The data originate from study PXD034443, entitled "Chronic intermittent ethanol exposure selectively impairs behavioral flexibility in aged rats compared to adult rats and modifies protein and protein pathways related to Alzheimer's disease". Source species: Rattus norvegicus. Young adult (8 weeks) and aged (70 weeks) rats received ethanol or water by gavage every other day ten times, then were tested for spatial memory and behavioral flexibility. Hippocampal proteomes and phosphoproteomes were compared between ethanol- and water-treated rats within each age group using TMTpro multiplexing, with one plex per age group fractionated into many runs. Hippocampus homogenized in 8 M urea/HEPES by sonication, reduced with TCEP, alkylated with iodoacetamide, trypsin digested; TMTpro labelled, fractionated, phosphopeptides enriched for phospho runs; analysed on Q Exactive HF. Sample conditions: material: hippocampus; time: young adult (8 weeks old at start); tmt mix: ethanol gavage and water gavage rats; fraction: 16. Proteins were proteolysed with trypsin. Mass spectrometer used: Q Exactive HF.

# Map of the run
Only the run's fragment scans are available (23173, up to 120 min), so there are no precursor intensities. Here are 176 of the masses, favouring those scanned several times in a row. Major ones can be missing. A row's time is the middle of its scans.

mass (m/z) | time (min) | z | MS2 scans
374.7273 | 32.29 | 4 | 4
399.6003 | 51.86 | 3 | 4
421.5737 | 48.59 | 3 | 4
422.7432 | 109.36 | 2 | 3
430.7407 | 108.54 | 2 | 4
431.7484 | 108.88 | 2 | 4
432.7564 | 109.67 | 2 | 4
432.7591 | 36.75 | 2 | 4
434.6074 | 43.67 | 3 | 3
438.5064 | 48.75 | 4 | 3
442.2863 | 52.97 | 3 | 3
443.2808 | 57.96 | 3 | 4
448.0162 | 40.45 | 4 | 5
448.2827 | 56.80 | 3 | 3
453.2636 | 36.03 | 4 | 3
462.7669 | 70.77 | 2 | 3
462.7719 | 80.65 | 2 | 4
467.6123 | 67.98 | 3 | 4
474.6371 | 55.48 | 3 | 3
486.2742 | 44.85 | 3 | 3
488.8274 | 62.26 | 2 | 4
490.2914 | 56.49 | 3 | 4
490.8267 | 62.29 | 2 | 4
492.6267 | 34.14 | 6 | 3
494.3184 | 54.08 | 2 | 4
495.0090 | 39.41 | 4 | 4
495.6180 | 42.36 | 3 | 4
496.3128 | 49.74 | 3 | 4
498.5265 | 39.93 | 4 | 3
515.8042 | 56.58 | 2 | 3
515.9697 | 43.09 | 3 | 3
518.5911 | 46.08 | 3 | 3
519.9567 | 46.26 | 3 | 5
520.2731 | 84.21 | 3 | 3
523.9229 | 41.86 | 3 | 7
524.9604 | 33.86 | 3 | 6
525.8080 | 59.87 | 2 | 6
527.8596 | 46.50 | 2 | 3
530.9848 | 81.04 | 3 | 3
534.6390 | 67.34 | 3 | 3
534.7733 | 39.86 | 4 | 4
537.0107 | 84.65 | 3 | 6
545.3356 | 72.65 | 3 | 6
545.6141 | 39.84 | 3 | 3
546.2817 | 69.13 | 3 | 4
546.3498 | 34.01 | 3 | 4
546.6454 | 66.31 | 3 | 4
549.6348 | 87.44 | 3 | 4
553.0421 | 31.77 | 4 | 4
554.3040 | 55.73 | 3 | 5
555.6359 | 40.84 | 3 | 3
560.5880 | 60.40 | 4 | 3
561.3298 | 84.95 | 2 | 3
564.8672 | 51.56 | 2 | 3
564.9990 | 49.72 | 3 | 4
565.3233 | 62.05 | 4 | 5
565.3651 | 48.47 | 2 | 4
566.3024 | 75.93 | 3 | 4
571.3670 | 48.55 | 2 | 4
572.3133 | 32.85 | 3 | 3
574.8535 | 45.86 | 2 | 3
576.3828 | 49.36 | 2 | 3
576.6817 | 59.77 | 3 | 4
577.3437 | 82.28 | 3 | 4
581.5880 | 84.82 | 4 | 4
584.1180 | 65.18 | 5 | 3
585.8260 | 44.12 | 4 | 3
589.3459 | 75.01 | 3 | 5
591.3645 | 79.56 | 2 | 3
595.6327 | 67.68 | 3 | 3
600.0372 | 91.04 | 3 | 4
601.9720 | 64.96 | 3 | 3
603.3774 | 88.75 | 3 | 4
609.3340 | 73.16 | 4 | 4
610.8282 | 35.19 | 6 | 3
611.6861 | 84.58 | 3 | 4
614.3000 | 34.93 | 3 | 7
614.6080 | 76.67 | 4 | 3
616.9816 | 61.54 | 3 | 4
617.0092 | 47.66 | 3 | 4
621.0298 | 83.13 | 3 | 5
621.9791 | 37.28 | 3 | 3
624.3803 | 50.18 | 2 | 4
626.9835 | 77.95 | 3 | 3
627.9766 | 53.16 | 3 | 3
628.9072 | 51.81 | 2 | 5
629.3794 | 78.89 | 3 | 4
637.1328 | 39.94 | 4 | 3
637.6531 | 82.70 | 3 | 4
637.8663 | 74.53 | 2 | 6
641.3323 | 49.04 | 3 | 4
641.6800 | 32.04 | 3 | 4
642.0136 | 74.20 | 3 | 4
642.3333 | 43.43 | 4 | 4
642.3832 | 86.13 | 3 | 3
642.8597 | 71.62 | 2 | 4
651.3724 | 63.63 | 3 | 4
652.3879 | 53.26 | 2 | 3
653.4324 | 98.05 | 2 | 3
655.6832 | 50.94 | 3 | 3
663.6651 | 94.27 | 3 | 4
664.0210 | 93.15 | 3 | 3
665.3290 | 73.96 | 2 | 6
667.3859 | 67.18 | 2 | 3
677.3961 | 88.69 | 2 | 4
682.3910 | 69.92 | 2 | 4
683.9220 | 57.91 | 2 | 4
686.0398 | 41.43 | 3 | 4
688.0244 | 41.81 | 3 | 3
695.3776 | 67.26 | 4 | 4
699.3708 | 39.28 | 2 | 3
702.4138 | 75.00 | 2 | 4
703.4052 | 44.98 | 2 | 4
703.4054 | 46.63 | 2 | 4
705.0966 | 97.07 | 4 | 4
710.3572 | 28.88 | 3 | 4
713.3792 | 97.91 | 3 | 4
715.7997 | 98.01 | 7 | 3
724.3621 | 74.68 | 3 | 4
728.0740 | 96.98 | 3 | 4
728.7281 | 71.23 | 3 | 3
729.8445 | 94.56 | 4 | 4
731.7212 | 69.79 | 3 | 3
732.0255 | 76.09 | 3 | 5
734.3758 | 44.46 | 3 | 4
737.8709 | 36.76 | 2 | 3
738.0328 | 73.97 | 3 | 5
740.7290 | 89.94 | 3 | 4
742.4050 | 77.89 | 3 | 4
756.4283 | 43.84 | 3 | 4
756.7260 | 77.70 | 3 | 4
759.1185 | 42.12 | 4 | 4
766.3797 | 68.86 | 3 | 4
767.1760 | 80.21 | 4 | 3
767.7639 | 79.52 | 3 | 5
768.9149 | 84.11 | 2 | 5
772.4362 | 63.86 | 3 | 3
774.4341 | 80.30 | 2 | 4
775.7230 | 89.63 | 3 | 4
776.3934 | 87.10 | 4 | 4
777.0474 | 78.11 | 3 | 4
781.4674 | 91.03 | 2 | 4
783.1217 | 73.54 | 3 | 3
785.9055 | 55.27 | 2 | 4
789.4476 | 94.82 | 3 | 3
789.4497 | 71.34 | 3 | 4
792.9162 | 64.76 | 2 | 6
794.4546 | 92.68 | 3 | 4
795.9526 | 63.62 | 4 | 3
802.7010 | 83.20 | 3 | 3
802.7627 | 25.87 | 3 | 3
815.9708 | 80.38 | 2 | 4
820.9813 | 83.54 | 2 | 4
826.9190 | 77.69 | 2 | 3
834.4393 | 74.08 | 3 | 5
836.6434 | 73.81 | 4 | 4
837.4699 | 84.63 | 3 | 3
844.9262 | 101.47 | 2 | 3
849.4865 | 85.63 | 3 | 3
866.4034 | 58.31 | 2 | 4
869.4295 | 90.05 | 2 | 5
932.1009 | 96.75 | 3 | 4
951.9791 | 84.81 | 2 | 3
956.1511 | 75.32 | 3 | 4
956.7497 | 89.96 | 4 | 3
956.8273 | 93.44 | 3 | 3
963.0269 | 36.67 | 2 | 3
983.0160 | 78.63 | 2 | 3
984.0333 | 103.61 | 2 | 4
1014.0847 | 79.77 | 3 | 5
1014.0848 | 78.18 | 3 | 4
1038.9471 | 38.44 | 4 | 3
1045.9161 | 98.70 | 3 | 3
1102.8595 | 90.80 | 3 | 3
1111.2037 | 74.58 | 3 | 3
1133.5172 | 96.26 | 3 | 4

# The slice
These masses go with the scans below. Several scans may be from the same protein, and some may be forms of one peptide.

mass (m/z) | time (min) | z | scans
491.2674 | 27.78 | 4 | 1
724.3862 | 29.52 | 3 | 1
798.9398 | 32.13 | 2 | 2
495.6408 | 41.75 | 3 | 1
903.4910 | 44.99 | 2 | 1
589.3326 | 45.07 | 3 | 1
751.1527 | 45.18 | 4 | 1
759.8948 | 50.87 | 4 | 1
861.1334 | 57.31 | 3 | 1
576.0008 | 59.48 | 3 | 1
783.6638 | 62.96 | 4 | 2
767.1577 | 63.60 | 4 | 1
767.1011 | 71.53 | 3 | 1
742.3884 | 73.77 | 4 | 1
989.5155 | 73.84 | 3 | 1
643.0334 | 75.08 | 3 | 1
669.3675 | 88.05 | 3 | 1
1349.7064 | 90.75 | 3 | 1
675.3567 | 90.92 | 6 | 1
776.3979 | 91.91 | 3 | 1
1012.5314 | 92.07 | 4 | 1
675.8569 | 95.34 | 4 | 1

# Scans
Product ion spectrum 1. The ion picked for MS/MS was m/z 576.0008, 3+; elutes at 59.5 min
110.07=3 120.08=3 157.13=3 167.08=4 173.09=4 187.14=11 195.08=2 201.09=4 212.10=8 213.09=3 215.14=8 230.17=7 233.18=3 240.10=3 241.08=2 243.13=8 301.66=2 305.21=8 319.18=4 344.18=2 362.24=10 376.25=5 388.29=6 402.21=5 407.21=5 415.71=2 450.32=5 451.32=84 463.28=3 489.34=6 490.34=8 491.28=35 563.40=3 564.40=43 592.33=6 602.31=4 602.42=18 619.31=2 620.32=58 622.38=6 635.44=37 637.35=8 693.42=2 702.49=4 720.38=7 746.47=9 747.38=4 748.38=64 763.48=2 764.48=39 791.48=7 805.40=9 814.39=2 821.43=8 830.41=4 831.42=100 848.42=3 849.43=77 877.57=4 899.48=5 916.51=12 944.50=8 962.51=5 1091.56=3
Labelled peaks:
173.09 EA-CO internal
187.14 TI-CO internal
201.09 EA internal
215.14 TI internal
243.13 IE internal
305.21 intact tag
344.18 TIE internal
362.24 b1
451.32 y1
463.28 a2
491.28 b2
564.40 y2
592.33 a3
602.31 b3-H2O
620.32 b3
635.44 y3
720.38 a4
746.47 y4-H2O
748.38 b4
764.48 y4
821.43 a5
831.42 b5-H2O
849.43 b5
877.57 y5
944.50 b6-H2O
962.51 b6
1091.56 b7
Proposed sequence: (+304.21)-GEEQTIEALK(+304.21) (0.99)

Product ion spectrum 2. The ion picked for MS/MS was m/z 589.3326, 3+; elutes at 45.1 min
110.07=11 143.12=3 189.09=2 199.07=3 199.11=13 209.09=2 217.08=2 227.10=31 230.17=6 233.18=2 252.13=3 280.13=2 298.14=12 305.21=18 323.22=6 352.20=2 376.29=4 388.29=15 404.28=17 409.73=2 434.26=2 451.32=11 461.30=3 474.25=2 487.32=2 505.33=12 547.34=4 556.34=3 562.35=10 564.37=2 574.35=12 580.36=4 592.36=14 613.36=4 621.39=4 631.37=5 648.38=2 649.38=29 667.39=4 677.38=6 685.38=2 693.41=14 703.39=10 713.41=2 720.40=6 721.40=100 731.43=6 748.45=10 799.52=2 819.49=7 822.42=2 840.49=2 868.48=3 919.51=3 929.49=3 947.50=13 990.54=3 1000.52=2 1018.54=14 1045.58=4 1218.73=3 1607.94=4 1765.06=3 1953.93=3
Labelled peaks: none
Proposed sequence: not identified

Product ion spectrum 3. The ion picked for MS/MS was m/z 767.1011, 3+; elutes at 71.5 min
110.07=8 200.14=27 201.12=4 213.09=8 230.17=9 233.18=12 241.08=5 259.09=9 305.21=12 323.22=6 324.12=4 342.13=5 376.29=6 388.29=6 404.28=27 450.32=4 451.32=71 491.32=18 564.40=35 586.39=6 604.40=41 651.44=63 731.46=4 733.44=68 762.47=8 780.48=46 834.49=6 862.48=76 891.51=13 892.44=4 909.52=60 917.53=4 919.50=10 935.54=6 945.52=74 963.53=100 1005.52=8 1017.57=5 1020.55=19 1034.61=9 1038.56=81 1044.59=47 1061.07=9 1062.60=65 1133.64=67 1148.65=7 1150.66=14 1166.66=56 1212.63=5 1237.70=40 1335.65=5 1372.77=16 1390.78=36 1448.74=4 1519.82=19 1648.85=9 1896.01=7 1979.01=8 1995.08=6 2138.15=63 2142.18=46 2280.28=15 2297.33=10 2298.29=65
Labelled peaks:
305.21 intact tag
451.32 y1
564.40 y2
651.44 y3
762.47 y4-H2O
780.48 y4
891.51 y5-H2O
909.52 y5
1020.55 y6-H2O
1038.56 y6
1372.77 b10-H2O
1390.78 b10
1519.82 b11
1648.85 b12
Proposed sequence: VSIEETVAK(+304.21)EEESLK(+304.21) (0.90)

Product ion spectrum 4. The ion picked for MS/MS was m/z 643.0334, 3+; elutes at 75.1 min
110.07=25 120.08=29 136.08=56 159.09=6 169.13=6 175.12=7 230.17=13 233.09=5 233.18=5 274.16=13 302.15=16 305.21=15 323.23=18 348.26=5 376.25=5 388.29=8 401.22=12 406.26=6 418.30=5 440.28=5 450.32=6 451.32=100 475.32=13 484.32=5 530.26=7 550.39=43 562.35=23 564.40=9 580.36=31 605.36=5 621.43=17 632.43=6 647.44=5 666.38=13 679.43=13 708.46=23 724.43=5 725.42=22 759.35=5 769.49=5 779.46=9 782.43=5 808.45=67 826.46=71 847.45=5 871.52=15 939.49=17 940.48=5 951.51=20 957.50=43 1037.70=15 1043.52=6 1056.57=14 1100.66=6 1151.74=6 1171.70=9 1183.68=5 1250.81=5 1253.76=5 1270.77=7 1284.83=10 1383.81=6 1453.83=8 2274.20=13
Labelled peaks:
136.08 imm(Y)
305.21 intact tag
348.26 a1
376.25 b1
451.32 y1
475.32 b2
550.39 y2
562.35 b3
621.43 y3
708.46 y4
725.42 b4
808.45 b5-H2O
826.46 b5
871.52 y5
939.49 b6-H2O
957.50 b6
1056.57 b7
Proposed sequence: (+304.21)-AVSYTMVYSAVK(+304.21) (0.99)

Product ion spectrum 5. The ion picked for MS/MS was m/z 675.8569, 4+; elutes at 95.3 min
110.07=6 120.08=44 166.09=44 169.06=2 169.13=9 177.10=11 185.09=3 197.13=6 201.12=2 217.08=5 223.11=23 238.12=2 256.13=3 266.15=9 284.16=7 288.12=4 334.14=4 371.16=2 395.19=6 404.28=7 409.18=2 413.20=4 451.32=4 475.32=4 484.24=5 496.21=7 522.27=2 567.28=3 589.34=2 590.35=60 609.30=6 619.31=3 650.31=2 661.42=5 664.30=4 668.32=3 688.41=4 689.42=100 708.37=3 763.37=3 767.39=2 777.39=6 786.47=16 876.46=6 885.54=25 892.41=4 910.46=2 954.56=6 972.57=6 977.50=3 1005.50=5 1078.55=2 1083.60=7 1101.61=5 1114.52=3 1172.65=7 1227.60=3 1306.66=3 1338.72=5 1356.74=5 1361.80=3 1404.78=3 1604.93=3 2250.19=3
Labelled peaks:
110.07 imm(H)
120.08 imm(F)
166.09 y1
169.13 VP-CO internal
185.09 SP internal
197.13 VP internal
201.12 TV internal
217.08 SE internal
223.11 y2
238.12 SPA-H2O internal
256.13 SPA internal
266.15 PVS-H2O internal
284.16 PVS internal
288.12 SEA internal
334.14 y3-H2O
404.28 b1
409.18 GDVH internal
413.20 PVSE internal
475.32 b2
484.24 PVSEA internal
590.35 b3
619.31 y6
661.42 a4
689.42 b4
786.47 b5
885.54 b6
954.56 b7-H2O
972.57 b7
1083.60 b8-H2O
1101.61 b8
1114.52 y11
1172.65 b9
1227.60 y12
1356.74 b11-H2O
2250.19 b20
Proposed sequence: (+304.21)-VADVPVSEATTVLGDVHSPAVEGF (0.99)

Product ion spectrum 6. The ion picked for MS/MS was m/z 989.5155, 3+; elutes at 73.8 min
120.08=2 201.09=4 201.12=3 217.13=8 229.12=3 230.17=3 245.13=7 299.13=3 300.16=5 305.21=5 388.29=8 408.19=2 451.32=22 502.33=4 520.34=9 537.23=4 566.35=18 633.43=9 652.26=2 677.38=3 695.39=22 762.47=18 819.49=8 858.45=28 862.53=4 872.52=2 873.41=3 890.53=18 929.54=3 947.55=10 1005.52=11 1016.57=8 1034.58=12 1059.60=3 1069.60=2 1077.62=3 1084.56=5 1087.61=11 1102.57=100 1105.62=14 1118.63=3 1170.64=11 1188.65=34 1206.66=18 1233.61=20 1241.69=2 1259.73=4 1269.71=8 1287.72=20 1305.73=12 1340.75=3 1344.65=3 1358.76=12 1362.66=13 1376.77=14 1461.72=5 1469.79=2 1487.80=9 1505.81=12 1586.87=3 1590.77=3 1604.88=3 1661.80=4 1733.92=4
Labelled peaks:
120.08 imm(F)
201.09 AE internal
201.12 TV internal
217.13 PF-CO internal
229.12 EV internal
245.13 PF internal
300.16 LEG internal
305.21 intact tag
408.19 PFY internal
451.32 y1
502.33 b2-H2O
520.34 b2
566.35 y2
633.43 b3
652.26 PFYED internal
677.38 y3-H2O
695.39 y3
762.47 b4
819.49 b5
858.45 y4
862.53 a6
872.52 b6-H2O
890.53 b6
929.54 b7-H2O
947.55 b7
1005.52 y5
1016.57 b8-H2O
1034.58 b8
1077.62 a9
1084.56 y6-H2O
1087.61 b9-H2O
1102.57 y6
1105.62 b9
1188.65 b10-H2O
1206.66 b10
1233.61 y7
1287.72 b11-H2O
1305.73 b11
1344.65 y8-H2O
1358.76 b12-H2O
1362.66 y8
1376.77 b12
1461.72 y9
1487.80 b13-H2O
1505.81 b13
1586.87 b14-H2O
1590.77 y10
1604.88 b14
1661.80 y11
1733.92 b15
Proposed sequence: SK(+304.21)LEGAGSATVAEVEMPFYEDK(+304.21) (0.99)

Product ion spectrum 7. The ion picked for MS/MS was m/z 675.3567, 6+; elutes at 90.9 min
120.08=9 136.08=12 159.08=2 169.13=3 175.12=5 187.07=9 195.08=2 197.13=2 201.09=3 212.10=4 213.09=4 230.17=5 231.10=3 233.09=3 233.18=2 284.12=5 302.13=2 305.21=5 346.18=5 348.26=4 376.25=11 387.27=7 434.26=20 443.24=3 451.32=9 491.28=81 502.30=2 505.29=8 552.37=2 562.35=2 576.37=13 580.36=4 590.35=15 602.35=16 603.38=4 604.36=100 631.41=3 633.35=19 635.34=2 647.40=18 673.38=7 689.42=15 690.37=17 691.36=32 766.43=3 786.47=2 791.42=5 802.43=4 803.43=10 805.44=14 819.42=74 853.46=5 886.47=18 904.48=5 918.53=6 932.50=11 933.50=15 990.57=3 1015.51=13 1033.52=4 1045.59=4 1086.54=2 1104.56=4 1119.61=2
Against scan 5, the neutral mass is about 1346.70 Da heavier. The peaks in common include scan 5's b3, b4 and b5.
Labelled peaks:
120.08 imm(F)
305.21 intact tag
451.32 y1
562.35 a3
580.36 y2
590.35 b3
689.42 b4
766.43 y4
786.47 b5
853.46 y5
1086.54 y18-H2O^2+
Proposed sequence: (+304.21)-VADVPVSEATTVLGDVHSPAVEGFVGENISGEEK(+304.21) (0.60); alternatively another sequence or form (0.40)

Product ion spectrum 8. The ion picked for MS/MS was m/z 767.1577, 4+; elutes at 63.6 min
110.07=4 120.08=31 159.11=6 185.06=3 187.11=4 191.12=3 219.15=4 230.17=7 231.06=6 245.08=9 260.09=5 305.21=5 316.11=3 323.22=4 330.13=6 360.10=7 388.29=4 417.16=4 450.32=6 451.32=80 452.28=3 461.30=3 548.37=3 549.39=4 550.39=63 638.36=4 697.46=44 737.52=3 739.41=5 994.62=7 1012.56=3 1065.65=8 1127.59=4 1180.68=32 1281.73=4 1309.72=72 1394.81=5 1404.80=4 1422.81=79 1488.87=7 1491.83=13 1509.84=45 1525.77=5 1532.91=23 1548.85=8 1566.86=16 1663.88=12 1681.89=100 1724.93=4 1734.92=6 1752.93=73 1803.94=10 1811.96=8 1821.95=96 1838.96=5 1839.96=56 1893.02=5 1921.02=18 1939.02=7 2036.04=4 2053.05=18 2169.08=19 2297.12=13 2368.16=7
Labelled peaks:
120.08 imm(F)
159.11 SV-CO internal
187.11 SV internal
231.06 DD internal
245.08 DE internal
260.09 SGD internal
305.21 intact tag
316.11 EAD internal
360.10 DDE internal
417.16 SVDD internal
451.32 y1
550.39 y2
697.46 y3
737.52 b1
994.62 b3
1012.56 y6
1065.65 b4
1127.59 y7
1180.68 b5
1281.73 a6
1309.72 b6
1394.81 a7
1404.80 b7-H2O
1422.81 b7
1491.83 b8-H2O
1509.84 b8
1548.85 b9-H2O
1566.86 b9
1663.88 b10-H2O
1681.89 b10
1724.93 a11
1734.92 b11-H2O
1752.93 b11
1811.96 a12
1821.95 b12-H2O
1839.96 b12
1921.02 b13-H2O
1939.02 b13
2036.04 b14-H2O
2169.08 b15
Proposed sequence: (+304.21)-K(+304.21)QEADELSGDASVDDEAFVK(+304.21) (0.99)

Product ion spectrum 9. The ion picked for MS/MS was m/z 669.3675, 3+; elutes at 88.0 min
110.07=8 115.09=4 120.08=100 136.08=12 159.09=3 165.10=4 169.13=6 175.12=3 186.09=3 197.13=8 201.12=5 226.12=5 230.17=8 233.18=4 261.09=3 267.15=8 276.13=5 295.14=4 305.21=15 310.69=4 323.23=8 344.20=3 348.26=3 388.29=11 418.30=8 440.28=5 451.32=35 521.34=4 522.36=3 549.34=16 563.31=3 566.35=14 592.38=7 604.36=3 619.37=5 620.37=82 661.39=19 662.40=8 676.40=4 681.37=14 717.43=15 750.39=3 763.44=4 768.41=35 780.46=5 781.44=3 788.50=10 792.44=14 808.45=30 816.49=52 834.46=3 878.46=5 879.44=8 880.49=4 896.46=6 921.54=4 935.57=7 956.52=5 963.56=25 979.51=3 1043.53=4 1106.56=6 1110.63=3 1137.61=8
Labelled peaks:
120.08 imm(F)
169.13 PV-CO internal
197.13 PV internal
267.15 FF-CO internal
276.13 FQ internal
295.14 FF internal
305.21 intact tag
344.20 PVF internal
451.32 y1
521.34 a2
549.34 b2
566.35 y2
592.38 a3
620.37 b3
681.37 y3
717.43 b4
750.39 y4-H2O
768.41 y4
788.50 a5
816.49 b5
878.46 y5-H2O
879.44 y5-NH3
896.46 y5
935.57 a6
963.56 b6
1043.53 y6
1110.63 b7
Proposed sequence: (+304.21)-PFAPVFFQSDDK(+304.21) (0.99)

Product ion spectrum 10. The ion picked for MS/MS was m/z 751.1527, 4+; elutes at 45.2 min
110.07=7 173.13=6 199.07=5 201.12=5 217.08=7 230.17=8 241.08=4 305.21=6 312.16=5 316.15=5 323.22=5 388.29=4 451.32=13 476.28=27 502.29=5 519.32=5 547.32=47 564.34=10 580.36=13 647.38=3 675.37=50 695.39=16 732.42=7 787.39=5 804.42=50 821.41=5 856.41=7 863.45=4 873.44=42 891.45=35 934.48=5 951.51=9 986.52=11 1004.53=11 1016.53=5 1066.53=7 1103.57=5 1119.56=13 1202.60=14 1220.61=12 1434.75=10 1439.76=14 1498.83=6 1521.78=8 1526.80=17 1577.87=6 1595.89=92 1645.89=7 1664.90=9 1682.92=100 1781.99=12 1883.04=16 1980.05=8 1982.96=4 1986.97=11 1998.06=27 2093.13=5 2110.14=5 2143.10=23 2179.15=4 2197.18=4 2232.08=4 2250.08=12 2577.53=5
Labelled peaks:
173.13 SL-CO internal
199.07 ES-H2O internal
201.12 SL internal
217.08 ES internal
305.21 intact tag
316.15 SLD internal
451.32 y1
476.28 b2
519.32 a3
547.32 b3
580.36 y2
647.38 a4
675.37 b4
695.39 y3
732.42 SPK(+304.21)N(+0.98) internal
787.39 b5-NH3
804.42 b5
863.45 a6
873.44 b6-H2O
891.45 b6
934.48 y5-NH3
951.51 y5
986.52 b7-H2O
1004.53 b7
1016.53 PK(+304.21)N(+0.98)QQD internal
1066.53 y6
1119.56 b8
1202.60 b9-H2O
1220.61 b9
1498.83 y7
1577.87 y8-H2O
1595.89 y8
1664.90 y9-H2O
1682.92 y9
1781.99 y10
1883.04 y11
1980.05 y12-H2O
1998.06 y12
2093.13 y13-H2O
2179.15 b15
Proposed sequence: (+304.21)-GNAQESLDTVSPK(+304.21)N(+0.98)QQDEK(+304.21) (0.99)

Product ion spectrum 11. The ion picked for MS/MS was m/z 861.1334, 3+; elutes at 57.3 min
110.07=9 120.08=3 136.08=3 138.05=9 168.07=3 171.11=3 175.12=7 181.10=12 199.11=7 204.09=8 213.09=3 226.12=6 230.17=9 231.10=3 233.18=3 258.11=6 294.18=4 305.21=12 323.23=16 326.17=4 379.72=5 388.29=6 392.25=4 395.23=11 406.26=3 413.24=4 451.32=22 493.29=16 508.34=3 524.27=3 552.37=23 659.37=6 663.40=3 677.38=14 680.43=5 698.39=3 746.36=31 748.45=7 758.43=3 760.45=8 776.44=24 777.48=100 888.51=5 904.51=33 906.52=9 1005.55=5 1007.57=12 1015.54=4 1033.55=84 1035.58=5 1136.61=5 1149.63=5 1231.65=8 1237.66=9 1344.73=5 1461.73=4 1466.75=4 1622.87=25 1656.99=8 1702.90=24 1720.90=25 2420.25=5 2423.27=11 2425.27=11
Labelled peaks:
171.11 TP-CO internal
181.10 TP-H2O internal
199.11 TP internal
213.09 TE-H2O internal
226.12 PQ internal
231.10 TE internal
258.11 QE internal
305.21 intact tag
392.25 b1
413.24 PTLT internal
451.32 y1
493.29 b2
552.37 y2
659.37 b4-H2O
663.40 y3-NH3
677.38 b4
680.43 y3
748.45 a5
758.43 b5-H2O
760.45 y4-NH3
776.44 b5
777.48 y4
888.51 y5-H2O
904.51 b6
906.52 y5
1005.55 a7
1007.57 y6
1015.54 b7-H2O
1033.55 b7
1136.61 y7
1231.65 b9
1237.66 y8
1344.73 b10
Proposed sequence: (+304.21)-STPSVQEPTLTETEPQTK(+304.21) (0.99)

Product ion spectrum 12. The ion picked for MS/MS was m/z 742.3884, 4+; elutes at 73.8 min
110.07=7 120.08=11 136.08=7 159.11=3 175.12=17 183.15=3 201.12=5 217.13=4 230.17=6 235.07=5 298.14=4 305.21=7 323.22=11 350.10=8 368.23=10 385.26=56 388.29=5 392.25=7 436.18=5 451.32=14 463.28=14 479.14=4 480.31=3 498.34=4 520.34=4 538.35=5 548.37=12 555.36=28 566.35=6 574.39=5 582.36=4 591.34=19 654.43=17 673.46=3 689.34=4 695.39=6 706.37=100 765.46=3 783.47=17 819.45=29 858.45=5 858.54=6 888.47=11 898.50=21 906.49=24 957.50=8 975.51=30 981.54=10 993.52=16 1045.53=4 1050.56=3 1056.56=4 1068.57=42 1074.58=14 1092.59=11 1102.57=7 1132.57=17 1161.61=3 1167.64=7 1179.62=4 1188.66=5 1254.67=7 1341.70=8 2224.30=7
The same neutral mass as scan 6, at another charge and at about the same time. Shared peaks include that scan's b2, y1, y2, y3, y4 and y6.
Labelled peaks:
120.08 imm(F)
136.08 imm(Y)
305.21 intact tag
451.32 y1
520.34 b2
566.35 y2
695.39 y3
858.45 y4
1102.57 y6
1188.66 b10-H2O
Proposed sequence: SK(+304.21)LEGAGSATVAEVEMPFYEDK(+304.21) (0.90)

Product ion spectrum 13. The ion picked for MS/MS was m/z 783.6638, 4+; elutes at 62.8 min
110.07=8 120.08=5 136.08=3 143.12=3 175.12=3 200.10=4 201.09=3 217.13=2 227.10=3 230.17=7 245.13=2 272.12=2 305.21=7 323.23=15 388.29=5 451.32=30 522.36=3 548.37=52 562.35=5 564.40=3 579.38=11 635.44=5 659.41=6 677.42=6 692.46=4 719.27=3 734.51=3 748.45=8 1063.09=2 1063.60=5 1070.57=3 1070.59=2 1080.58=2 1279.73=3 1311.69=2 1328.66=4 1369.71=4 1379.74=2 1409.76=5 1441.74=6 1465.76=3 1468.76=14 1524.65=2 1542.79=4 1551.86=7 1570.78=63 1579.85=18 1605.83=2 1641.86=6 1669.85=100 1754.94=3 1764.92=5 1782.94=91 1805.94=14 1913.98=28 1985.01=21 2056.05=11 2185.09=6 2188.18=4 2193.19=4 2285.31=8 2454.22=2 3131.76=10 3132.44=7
Labelled peaks:
110.07 imm(H)
136.08 imm(Y)
200.10 AQ internal
201.09 AE internal
227.10 EP internal
272.12 AAE internal
305.21 intact tag
451.32 y1
548.37 y2
659.41 y3-H2O
677.42 y3
748.45 y4
1070.57 b6
1328.66 b8
1441.74 b9
1542.79 a10
1570.78 b10
1641.86 a11
1669.85 b11
1754.94 a12
1764.92 b12-H2O
1782.94 b12
1913.98 b13
1985.01 b14
2056.05 b15
2185.09 b16
Proposed sequence: (+304.21)-RPYPHDEELEVLMAAEAQAEPK(+304.21) (0.99)

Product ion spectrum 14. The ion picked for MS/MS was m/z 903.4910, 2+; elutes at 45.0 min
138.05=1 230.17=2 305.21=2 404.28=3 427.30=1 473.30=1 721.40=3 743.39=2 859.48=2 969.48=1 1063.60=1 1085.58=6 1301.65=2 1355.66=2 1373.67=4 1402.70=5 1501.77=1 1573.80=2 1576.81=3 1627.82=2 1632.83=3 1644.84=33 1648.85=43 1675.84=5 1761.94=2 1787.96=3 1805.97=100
Labelled peaks:
305.21 intact tag
404.28 b1
721.40 b4
859.48 y5
1085.58 y7
1301.65 y9
1355.66 b10
1402.70 y10
1805.97 parent
Proposed sequence: (+304.21)-VTSEPEAVSEK(+304.21) plus a sodium ion in place of a proton (+21.982 Da), site not determined (0.40); alternatively another sequence or form (0.60)

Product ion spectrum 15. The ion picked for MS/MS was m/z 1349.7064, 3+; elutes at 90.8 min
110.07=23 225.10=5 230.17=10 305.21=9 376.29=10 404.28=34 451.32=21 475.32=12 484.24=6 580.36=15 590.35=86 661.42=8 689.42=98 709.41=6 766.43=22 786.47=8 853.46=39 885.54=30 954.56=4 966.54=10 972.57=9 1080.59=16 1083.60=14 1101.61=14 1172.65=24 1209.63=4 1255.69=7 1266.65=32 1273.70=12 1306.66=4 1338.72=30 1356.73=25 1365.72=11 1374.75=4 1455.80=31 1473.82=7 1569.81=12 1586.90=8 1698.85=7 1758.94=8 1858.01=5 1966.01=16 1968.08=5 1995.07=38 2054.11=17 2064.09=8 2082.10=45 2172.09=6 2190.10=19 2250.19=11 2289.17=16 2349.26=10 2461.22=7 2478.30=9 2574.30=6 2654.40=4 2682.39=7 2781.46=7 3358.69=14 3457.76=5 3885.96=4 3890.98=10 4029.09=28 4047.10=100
Compared with scan 5, the neutral mass is about 1346.70 Da heavier. The peaks in common include that scan's b3, b4, b5, b6, b7, b8, b9 and b20. Shifted by that mass: that scan's y2 to 1569.81 (y12 here), y6 to 1966.01 (y16 here), y11 to 2461.22 (y21 here), y12 to 2574.30 (y22 here).
Labelled peaks:
110.07 imm(H)
225.10 HS internal
305.21 intact tag
376.29 a1
404.28 b1
451.32 y1
475.32 b2
484.24 PVSEA internal
580.36 y2
590.35 b3
661.42 a4
689.42 b4
709.41 y3
766.43 y4
786.47 b5
853.46 y5
885.54 b6
954.56 b7-H2O
966.54 y6
972.57 b7
1080.59 y7
1083.60 b8-H2O
1101.61 b8
1172.65 b9
1209.63 y8
1255.69 b10-H2O
1266.65 y9
1273.70 b10
1356.73 b11-H2O
1365.72 y10
1374.75 b11
1455.80 b12-H2O
1473.82 b12
1569.81 y12
1586.90 b13
1698.85 y13
1758.94 b15
1858.01 b16
1966.01 y16
1995.07 b17
2054.11 a18
2064.09 b18-H2O
2082.10 b18
2172.09 y18-H2O
2190.10 y18
2250.19 b20
2289.17 y19
2349.26 b21
2461.22 y21
2478.30 b22
2574.30 y22
2654.40 a24
2682.39 b24
2781.46 b25
3358.69 y30
3457.76 y31
4047.10 parent
Proposed sequence: (+304.21)-VADVPVSEATTVLGDVHSPAVEGFVGENISGEEK(+304.21) (0.99)

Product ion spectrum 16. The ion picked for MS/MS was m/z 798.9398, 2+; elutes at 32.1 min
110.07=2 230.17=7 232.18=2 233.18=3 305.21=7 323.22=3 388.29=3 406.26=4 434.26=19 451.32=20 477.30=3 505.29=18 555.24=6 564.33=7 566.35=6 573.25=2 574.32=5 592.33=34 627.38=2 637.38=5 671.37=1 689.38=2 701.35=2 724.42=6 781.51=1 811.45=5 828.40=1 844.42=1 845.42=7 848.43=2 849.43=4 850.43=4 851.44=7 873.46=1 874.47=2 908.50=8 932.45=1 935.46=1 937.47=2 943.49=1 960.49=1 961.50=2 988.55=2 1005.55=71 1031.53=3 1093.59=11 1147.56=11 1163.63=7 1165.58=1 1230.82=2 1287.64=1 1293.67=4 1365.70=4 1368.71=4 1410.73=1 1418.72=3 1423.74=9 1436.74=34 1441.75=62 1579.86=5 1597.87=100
Labelled peaks:
305.21 intact tag
406.26 a1
434.26 b1
451.32 y1
477.30 a2
505.29 b2
555.24 PPSSAD internal
564.33 a3
566.35 y2
574.32 b3-H2O
592.33 b3
637.38 y3
671.37 b4-H2O
689.38 b4
724.42 y4
811.45 y5
873.46 b6
908.50 y6
960.49 b7
1005.55 y7
1031.53 b8
1163.63 y9
Proposed sequence: (+304.21)-EASPPSSADK(+304.21) (0.99)

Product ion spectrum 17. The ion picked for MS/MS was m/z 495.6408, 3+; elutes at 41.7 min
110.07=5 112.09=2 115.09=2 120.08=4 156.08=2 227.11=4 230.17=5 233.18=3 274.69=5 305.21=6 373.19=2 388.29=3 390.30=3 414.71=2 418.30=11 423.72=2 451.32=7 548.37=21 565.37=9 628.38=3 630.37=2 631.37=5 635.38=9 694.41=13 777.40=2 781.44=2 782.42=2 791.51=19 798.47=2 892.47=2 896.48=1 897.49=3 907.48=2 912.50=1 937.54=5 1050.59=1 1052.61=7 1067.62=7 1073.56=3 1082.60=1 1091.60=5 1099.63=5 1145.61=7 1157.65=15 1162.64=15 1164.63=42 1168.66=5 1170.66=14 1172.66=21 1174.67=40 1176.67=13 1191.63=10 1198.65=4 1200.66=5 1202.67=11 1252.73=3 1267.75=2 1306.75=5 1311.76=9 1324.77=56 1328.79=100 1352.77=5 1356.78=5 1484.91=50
Labelled peaks:
112.09 imm(R-NH3)
120.08 imm(F)
274.69 y2^2+
305.21 intact tag
390.30 a1
418.30 b1
451.32 y1
548.37 y2
565.37 b2
694.41 b3
781.44 b4
791.51 y4
937.54 b5
1050.59 y6-NH3
1067.62 y6
1484.91 parent
Proposed sequence: (+304.21)-IFESRPK(+304.21) (0.99)

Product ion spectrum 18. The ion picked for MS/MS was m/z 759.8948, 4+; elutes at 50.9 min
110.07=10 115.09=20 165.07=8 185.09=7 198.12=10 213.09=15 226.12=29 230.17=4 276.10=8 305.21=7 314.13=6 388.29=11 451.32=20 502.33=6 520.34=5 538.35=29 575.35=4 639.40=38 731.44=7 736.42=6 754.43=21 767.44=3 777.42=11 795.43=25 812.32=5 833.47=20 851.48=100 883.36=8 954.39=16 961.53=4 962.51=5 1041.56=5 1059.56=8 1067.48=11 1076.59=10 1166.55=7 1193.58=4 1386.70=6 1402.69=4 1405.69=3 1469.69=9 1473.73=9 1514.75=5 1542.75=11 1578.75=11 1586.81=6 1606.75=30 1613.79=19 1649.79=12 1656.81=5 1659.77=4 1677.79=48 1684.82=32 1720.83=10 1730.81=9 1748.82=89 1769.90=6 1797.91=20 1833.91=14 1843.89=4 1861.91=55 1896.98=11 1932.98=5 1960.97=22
Labelled peaks:
110.07 imm(H)
185.09 PD-CO internal
198.12 PQ-CO internal
213.09 PD internal
226.12 PQ internal
276.10 b2
305.21 intact tag
314.13 PDT internal
451.32 y1
520.34 y2-H2O
538.35 y2
639.40 y3
731.44 b4-CH4SO
736.42 y4-H2O
754.43 y4
767.44 a4
777.42 b4-H2O
795.43 b4
833.47 y5-H2O
851.48 y5
961.53 y6-H2O
962.51 y6-NH3
1059.56 y7-NH3
1076.59 y7
1193.58 b8
1405.69 b10-CH4SO
1469.69 b10
1542.75 b11-CH4SO
1578.75 a11
1606.75 b11
1613.79 b12-CH4SO
1649.79 a12
1659.77 b12-H2O
1677.79 b12
1684.82 b13-CH4SO
1720.83 a13
1730.81 b13-H2O
1748.82 b13
1797.91 b14-CH4SO
1833.91 a14
1843.89 b14-H2O
1861.91 b14
1896.98 b15-CH4SO
1932.98 a15
1960.97 b15
Proposed sequence: M(+15.99)QSK(+304.21)PGEDFEHAALVPQPDTSK(+304.21) (0.99)

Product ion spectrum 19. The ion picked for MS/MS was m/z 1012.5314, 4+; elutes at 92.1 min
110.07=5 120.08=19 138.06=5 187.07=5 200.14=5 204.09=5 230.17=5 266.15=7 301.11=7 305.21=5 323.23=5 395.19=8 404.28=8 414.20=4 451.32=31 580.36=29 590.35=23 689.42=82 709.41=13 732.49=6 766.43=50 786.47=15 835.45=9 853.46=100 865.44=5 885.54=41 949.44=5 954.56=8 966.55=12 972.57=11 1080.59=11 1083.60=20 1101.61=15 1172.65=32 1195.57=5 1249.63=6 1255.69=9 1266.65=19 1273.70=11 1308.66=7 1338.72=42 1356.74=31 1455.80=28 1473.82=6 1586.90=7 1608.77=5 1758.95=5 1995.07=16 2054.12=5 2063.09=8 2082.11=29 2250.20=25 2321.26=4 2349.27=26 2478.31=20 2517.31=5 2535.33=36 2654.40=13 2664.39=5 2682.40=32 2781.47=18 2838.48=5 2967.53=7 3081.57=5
The same neutral mass as scan 15, at another charge. Shared peaks include scan 15's y1, y2, y3, y4, y5, y6, y7 and y9.
Labelled peaks:
110.07 imm(H)
120.08 imm(F)
187.07 AD internal
301.11 GEN internal
305.21 intact tag
404.28 b1
414.20 GENI internal
451.32 y1
580.36 y2
590.35 b3
689.42 b4
709.41 y3
766.43 y4
786.47 b5
835.45 y5-H2O
853.46 y5
885.54 b6
954.56 b7-H2O
966.55 y6
972.57 b7
1080.59 y7
1083.60 b8-H2O
1101.61 b8
1172.65 b9
1249.63 y9-NH3
1255.69 b10-H2O
1266.65 y9
1273.70 b10
1356.74 b11-H2O
1455.80 b12-H2O
1473.82 b12
1586.90 b13
1758.95 b15
1995.07 b17
2054.12 a18
2082.11 b18
2250.20 b20
2321.26 a21
2349.27 b21
2478.31 b22
2517.31 b23-H2O
2535.33 b23
2654.40 a24
2664.39 b24-H2O
2682.40 b24
2781.47 b25
2838.48 b26
2967.53 b27
3081.57 b28
Proposed sequence: (+304.21)-VADVPVSEATTVLGDVHSPAVEGFVGENISGEEK(+304.21) (0.99)

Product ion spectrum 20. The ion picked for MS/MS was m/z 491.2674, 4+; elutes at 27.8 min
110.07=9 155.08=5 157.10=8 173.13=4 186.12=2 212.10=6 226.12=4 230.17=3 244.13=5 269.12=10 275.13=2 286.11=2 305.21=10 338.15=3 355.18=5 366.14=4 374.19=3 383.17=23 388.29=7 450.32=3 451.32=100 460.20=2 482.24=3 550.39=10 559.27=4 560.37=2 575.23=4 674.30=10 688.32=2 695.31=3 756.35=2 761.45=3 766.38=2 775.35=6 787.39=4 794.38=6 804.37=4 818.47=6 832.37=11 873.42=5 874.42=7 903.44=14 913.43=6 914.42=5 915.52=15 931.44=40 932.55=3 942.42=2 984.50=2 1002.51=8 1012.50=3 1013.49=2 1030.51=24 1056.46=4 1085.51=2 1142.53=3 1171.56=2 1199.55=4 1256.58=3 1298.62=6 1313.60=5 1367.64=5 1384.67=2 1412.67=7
Labelled peaks:
110.07 imm(H)
155.08 PG internal
157.10 b2
212.10 PGG internal
226.12 b3-H2O
244.13 b3
269.12 PGGG internal
275.13 HH internal
286.11 GGGN internal
305.21 intact tag
374.19 HHV internal
383.17 PGGGN internal
451.32 y1
460.20 NAHH internal
482.24 PGGGNV internal
550.39 y2
761.45 y5-NH3
766.38 a8
794.38 b8
818.47 y6-NH3
903.44 a9
913.43 b9-H2O
914.42 b9-NH3
915.52 y7-NH3
931.44 b9
932.55 y7
1002.51 a10
1012.50 b10-H2O
1013.49 b10-NH3
1030.51 b10
1298.62 b14
1384.67 a15
1412.67 b15
Proposed sequence: VGSLDNAHHVPGGGNVK(+304.21) (0.99)

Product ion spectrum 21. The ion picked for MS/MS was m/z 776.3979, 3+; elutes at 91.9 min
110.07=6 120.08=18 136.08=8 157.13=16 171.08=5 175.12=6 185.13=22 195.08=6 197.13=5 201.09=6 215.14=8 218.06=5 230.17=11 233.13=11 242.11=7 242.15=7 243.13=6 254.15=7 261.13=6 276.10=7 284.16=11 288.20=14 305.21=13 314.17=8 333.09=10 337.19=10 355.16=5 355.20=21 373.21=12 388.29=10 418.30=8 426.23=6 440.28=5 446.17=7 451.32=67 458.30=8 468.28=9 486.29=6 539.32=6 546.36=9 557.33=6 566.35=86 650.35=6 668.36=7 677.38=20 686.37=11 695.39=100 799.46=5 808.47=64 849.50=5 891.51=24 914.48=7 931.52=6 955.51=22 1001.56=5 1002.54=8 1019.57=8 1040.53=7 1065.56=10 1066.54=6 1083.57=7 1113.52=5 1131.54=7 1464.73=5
Labelled peaks:
157.13 a2
185.13 b2
197.13 TL-H2O internal
201.09 AE internal
215.14 TL internal
218.06 GC(+57.02) internal
233.13 M(+15.99)L-CO internal
242.15 LQ internal
243.13 EL internal
254.15 b3-H2O
261.13 M(+15.99)L internal
276.10 QM(+15.99) internal
305.21 intact tag
314.17 LAE internal
333.09 DGC(+57.02) internal
355.20 b4-H2O
373.21 b4
446.17 LDGC(+57.02) internal
451.32 y1
458.30 a5
468.28 b5-H2O
486.29 b5
539.32 b6-H2O
557.33 b6
566.35 y2
668.36 b7-H2O
677.38 y3-H2O
686.37 b7
695.39 y3
799.46 b8
808.47 y4
891.51 y5-CH4SO
914.48 b9
955.51 y5
1019.57 y6-CH4SO
1065.56 y6-H2O
1066.54 y6-NH3
1083.57 y6
1113.52 b11-H2O
1131.54 b11
1464.73 y10-CH4SO
Proposed sequence: LASTLAELDGC(+57.02)LQM(+15.99)LEDK(+304.21) (0.99)

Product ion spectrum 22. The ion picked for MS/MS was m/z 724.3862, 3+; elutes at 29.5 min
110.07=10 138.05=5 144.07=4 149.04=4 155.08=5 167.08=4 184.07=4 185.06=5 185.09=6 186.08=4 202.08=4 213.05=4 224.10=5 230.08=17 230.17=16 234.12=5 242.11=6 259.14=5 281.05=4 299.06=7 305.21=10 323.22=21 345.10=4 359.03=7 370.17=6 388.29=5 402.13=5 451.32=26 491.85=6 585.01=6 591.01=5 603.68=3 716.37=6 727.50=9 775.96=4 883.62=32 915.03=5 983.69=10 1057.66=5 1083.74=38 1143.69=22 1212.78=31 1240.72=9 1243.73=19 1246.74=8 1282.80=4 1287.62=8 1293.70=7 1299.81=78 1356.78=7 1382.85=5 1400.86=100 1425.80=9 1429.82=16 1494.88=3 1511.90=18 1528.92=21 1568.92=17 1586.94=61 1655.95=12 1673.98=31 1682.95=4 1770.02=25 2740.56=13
Labelled peaks:
155.08 GP internal
167.08 PS-H2O internal
185.09 PS internal
202.08 a2
213.05 b2-NH3
224.10 GPS-H2O internal
230.08 b2
242.11 GPS internal
305.21 intact tag
345.10 b3
370.17 PSGQ internal
402.13 b4
451.32 y1
491.85 y3^2+
883.62 y2
1083.74 y4
1212.78 y5
1299.81 y6
1382.85 y7-H2O
1400.86 y7
1511.90 y8-NH3
1528.92 y8
1568.92 y9-NH3
1655.95 y10-NH3
1770.02 y11
Proposed sequence: NDDGPSGQTSETVK(+304.21)K(+304.21) (0.99)

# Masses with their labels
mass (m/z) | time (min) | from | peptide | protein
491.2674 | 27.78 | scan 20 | VGSLDNAHHVPGGGNVK(+304.21) | Map2
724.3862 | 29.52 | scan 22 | NDDGPSGQTSETVK(+304.21)K(+304.21) | Sltm
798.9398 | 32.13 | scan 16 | (+304.21)-EASPPSSADK(+304.21) | Map2
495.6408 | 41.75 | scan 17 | (+304.21)-IFESRPK(+304.21) | Gstt3
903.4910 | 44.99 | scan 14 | (+304.21)-VTSEPEAVSEK(+304.21), carrying a sodium ion in place of a proton (+21.982 Da) at an undetermined site (only a guess) | Map2, if the peptide is right
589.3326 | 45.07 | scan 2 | unknown | -
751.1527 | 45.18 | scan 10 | (+304.21)-GNAQESLDTVSPK(+304.21)N(+0.98)QQDEK(+304.21) | Map2
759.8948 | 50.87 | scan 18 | M(+15.99)QSK(+304.21)PGEDFEHAALVPQPDTSK(+304.21) | Map2
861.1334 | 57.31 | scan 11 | (+304.21)-STPSVQEPTLTETEPQTK(+304.21) | Map2
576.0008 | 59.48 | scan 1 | (+304.21)-GEEQTIEALK(+304.21) | Map2 (or a close relative)
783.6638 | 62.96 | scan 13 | (+304.21)-RPYPHDEELEVLMAAEAQAEPK(+304.21) | Map2
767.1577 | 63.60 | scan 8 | (+304.21)-K(+304.21)QEADELSGDASVDDEAFVK(+304.21) | Sltm
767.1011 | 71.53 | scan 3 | VSIEETVAK(+304.21)EEESLK(+304.21) | Map2
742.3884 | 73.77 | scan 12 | SK(+304.21)LEGAGSATVAEVEMPFYEDK(+304.21) | Map2
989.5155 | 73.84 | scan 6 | SK(+304.21)LEGAGSATVAEVEMPFYEDK(+304.21) | Map2
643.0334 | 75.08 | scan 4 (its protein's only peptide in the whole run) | (+304.21)-AVSYTMVYSAVK(+304.21) | Nyap1 (rests on one peptide)
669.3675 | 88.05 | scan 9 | (+304.21)-PFAPVFFQSDDK(+304.21) | Map2
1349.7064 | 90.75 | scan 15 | (+304.21)-VADVPVSEATTVLGDVHSPAVEGFVGENISGEEK(+304.21) | Map2
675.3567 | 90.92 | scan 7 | (+304.21)-VADVPVSEATTVLGDVHSPAVEGFVGENISGEEK(+304.21) (uncertain) | Map2, if the peptide is right
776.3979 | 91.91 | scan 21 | LASTLAELDGC(+57.02)LQM(+15.99)LEDK(+304.21) | Gstt3
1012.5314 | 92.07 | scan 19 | (+304.21)-VADVPVSEATTVLGDVHSPAVEGFVGENISGEEK(+304.21) | Map2
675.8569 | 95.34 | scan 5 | (+304.21)-VADVPVSEATTVLGDVHSPAVEGF | Map2

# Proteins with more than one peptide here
- Scans 1, 3, 5, 6, 9, 10, 11, 12, 13, 15, 16, 18, 19 and 20: 12 peptides of Microtubule-associated protein 2 (Map2, P15146). These scans cover residues 184-205, 340-351, 380-413, 424-441, 448-462, 486-495, 545-566, 600-618, 937-946, 1329-1350 and 1774-1790 of its 1861 residues. 1 of the peptides could also come from a close relative. Scans 7 and 14 may belong here too.
- Scans 8 and 22: 2 peptides of SAFB-like transcription modulator (Sltm, A0A0G2K904). These scans cover residues 88-107 and 529-543 of its 1034 residues.
- Scans 17 and 21: 2 peptides of glutathione transferase (Gstt3, A0A8I6GKZ0). These scans cover residues 190-207 and 241-247 of its 298 residues.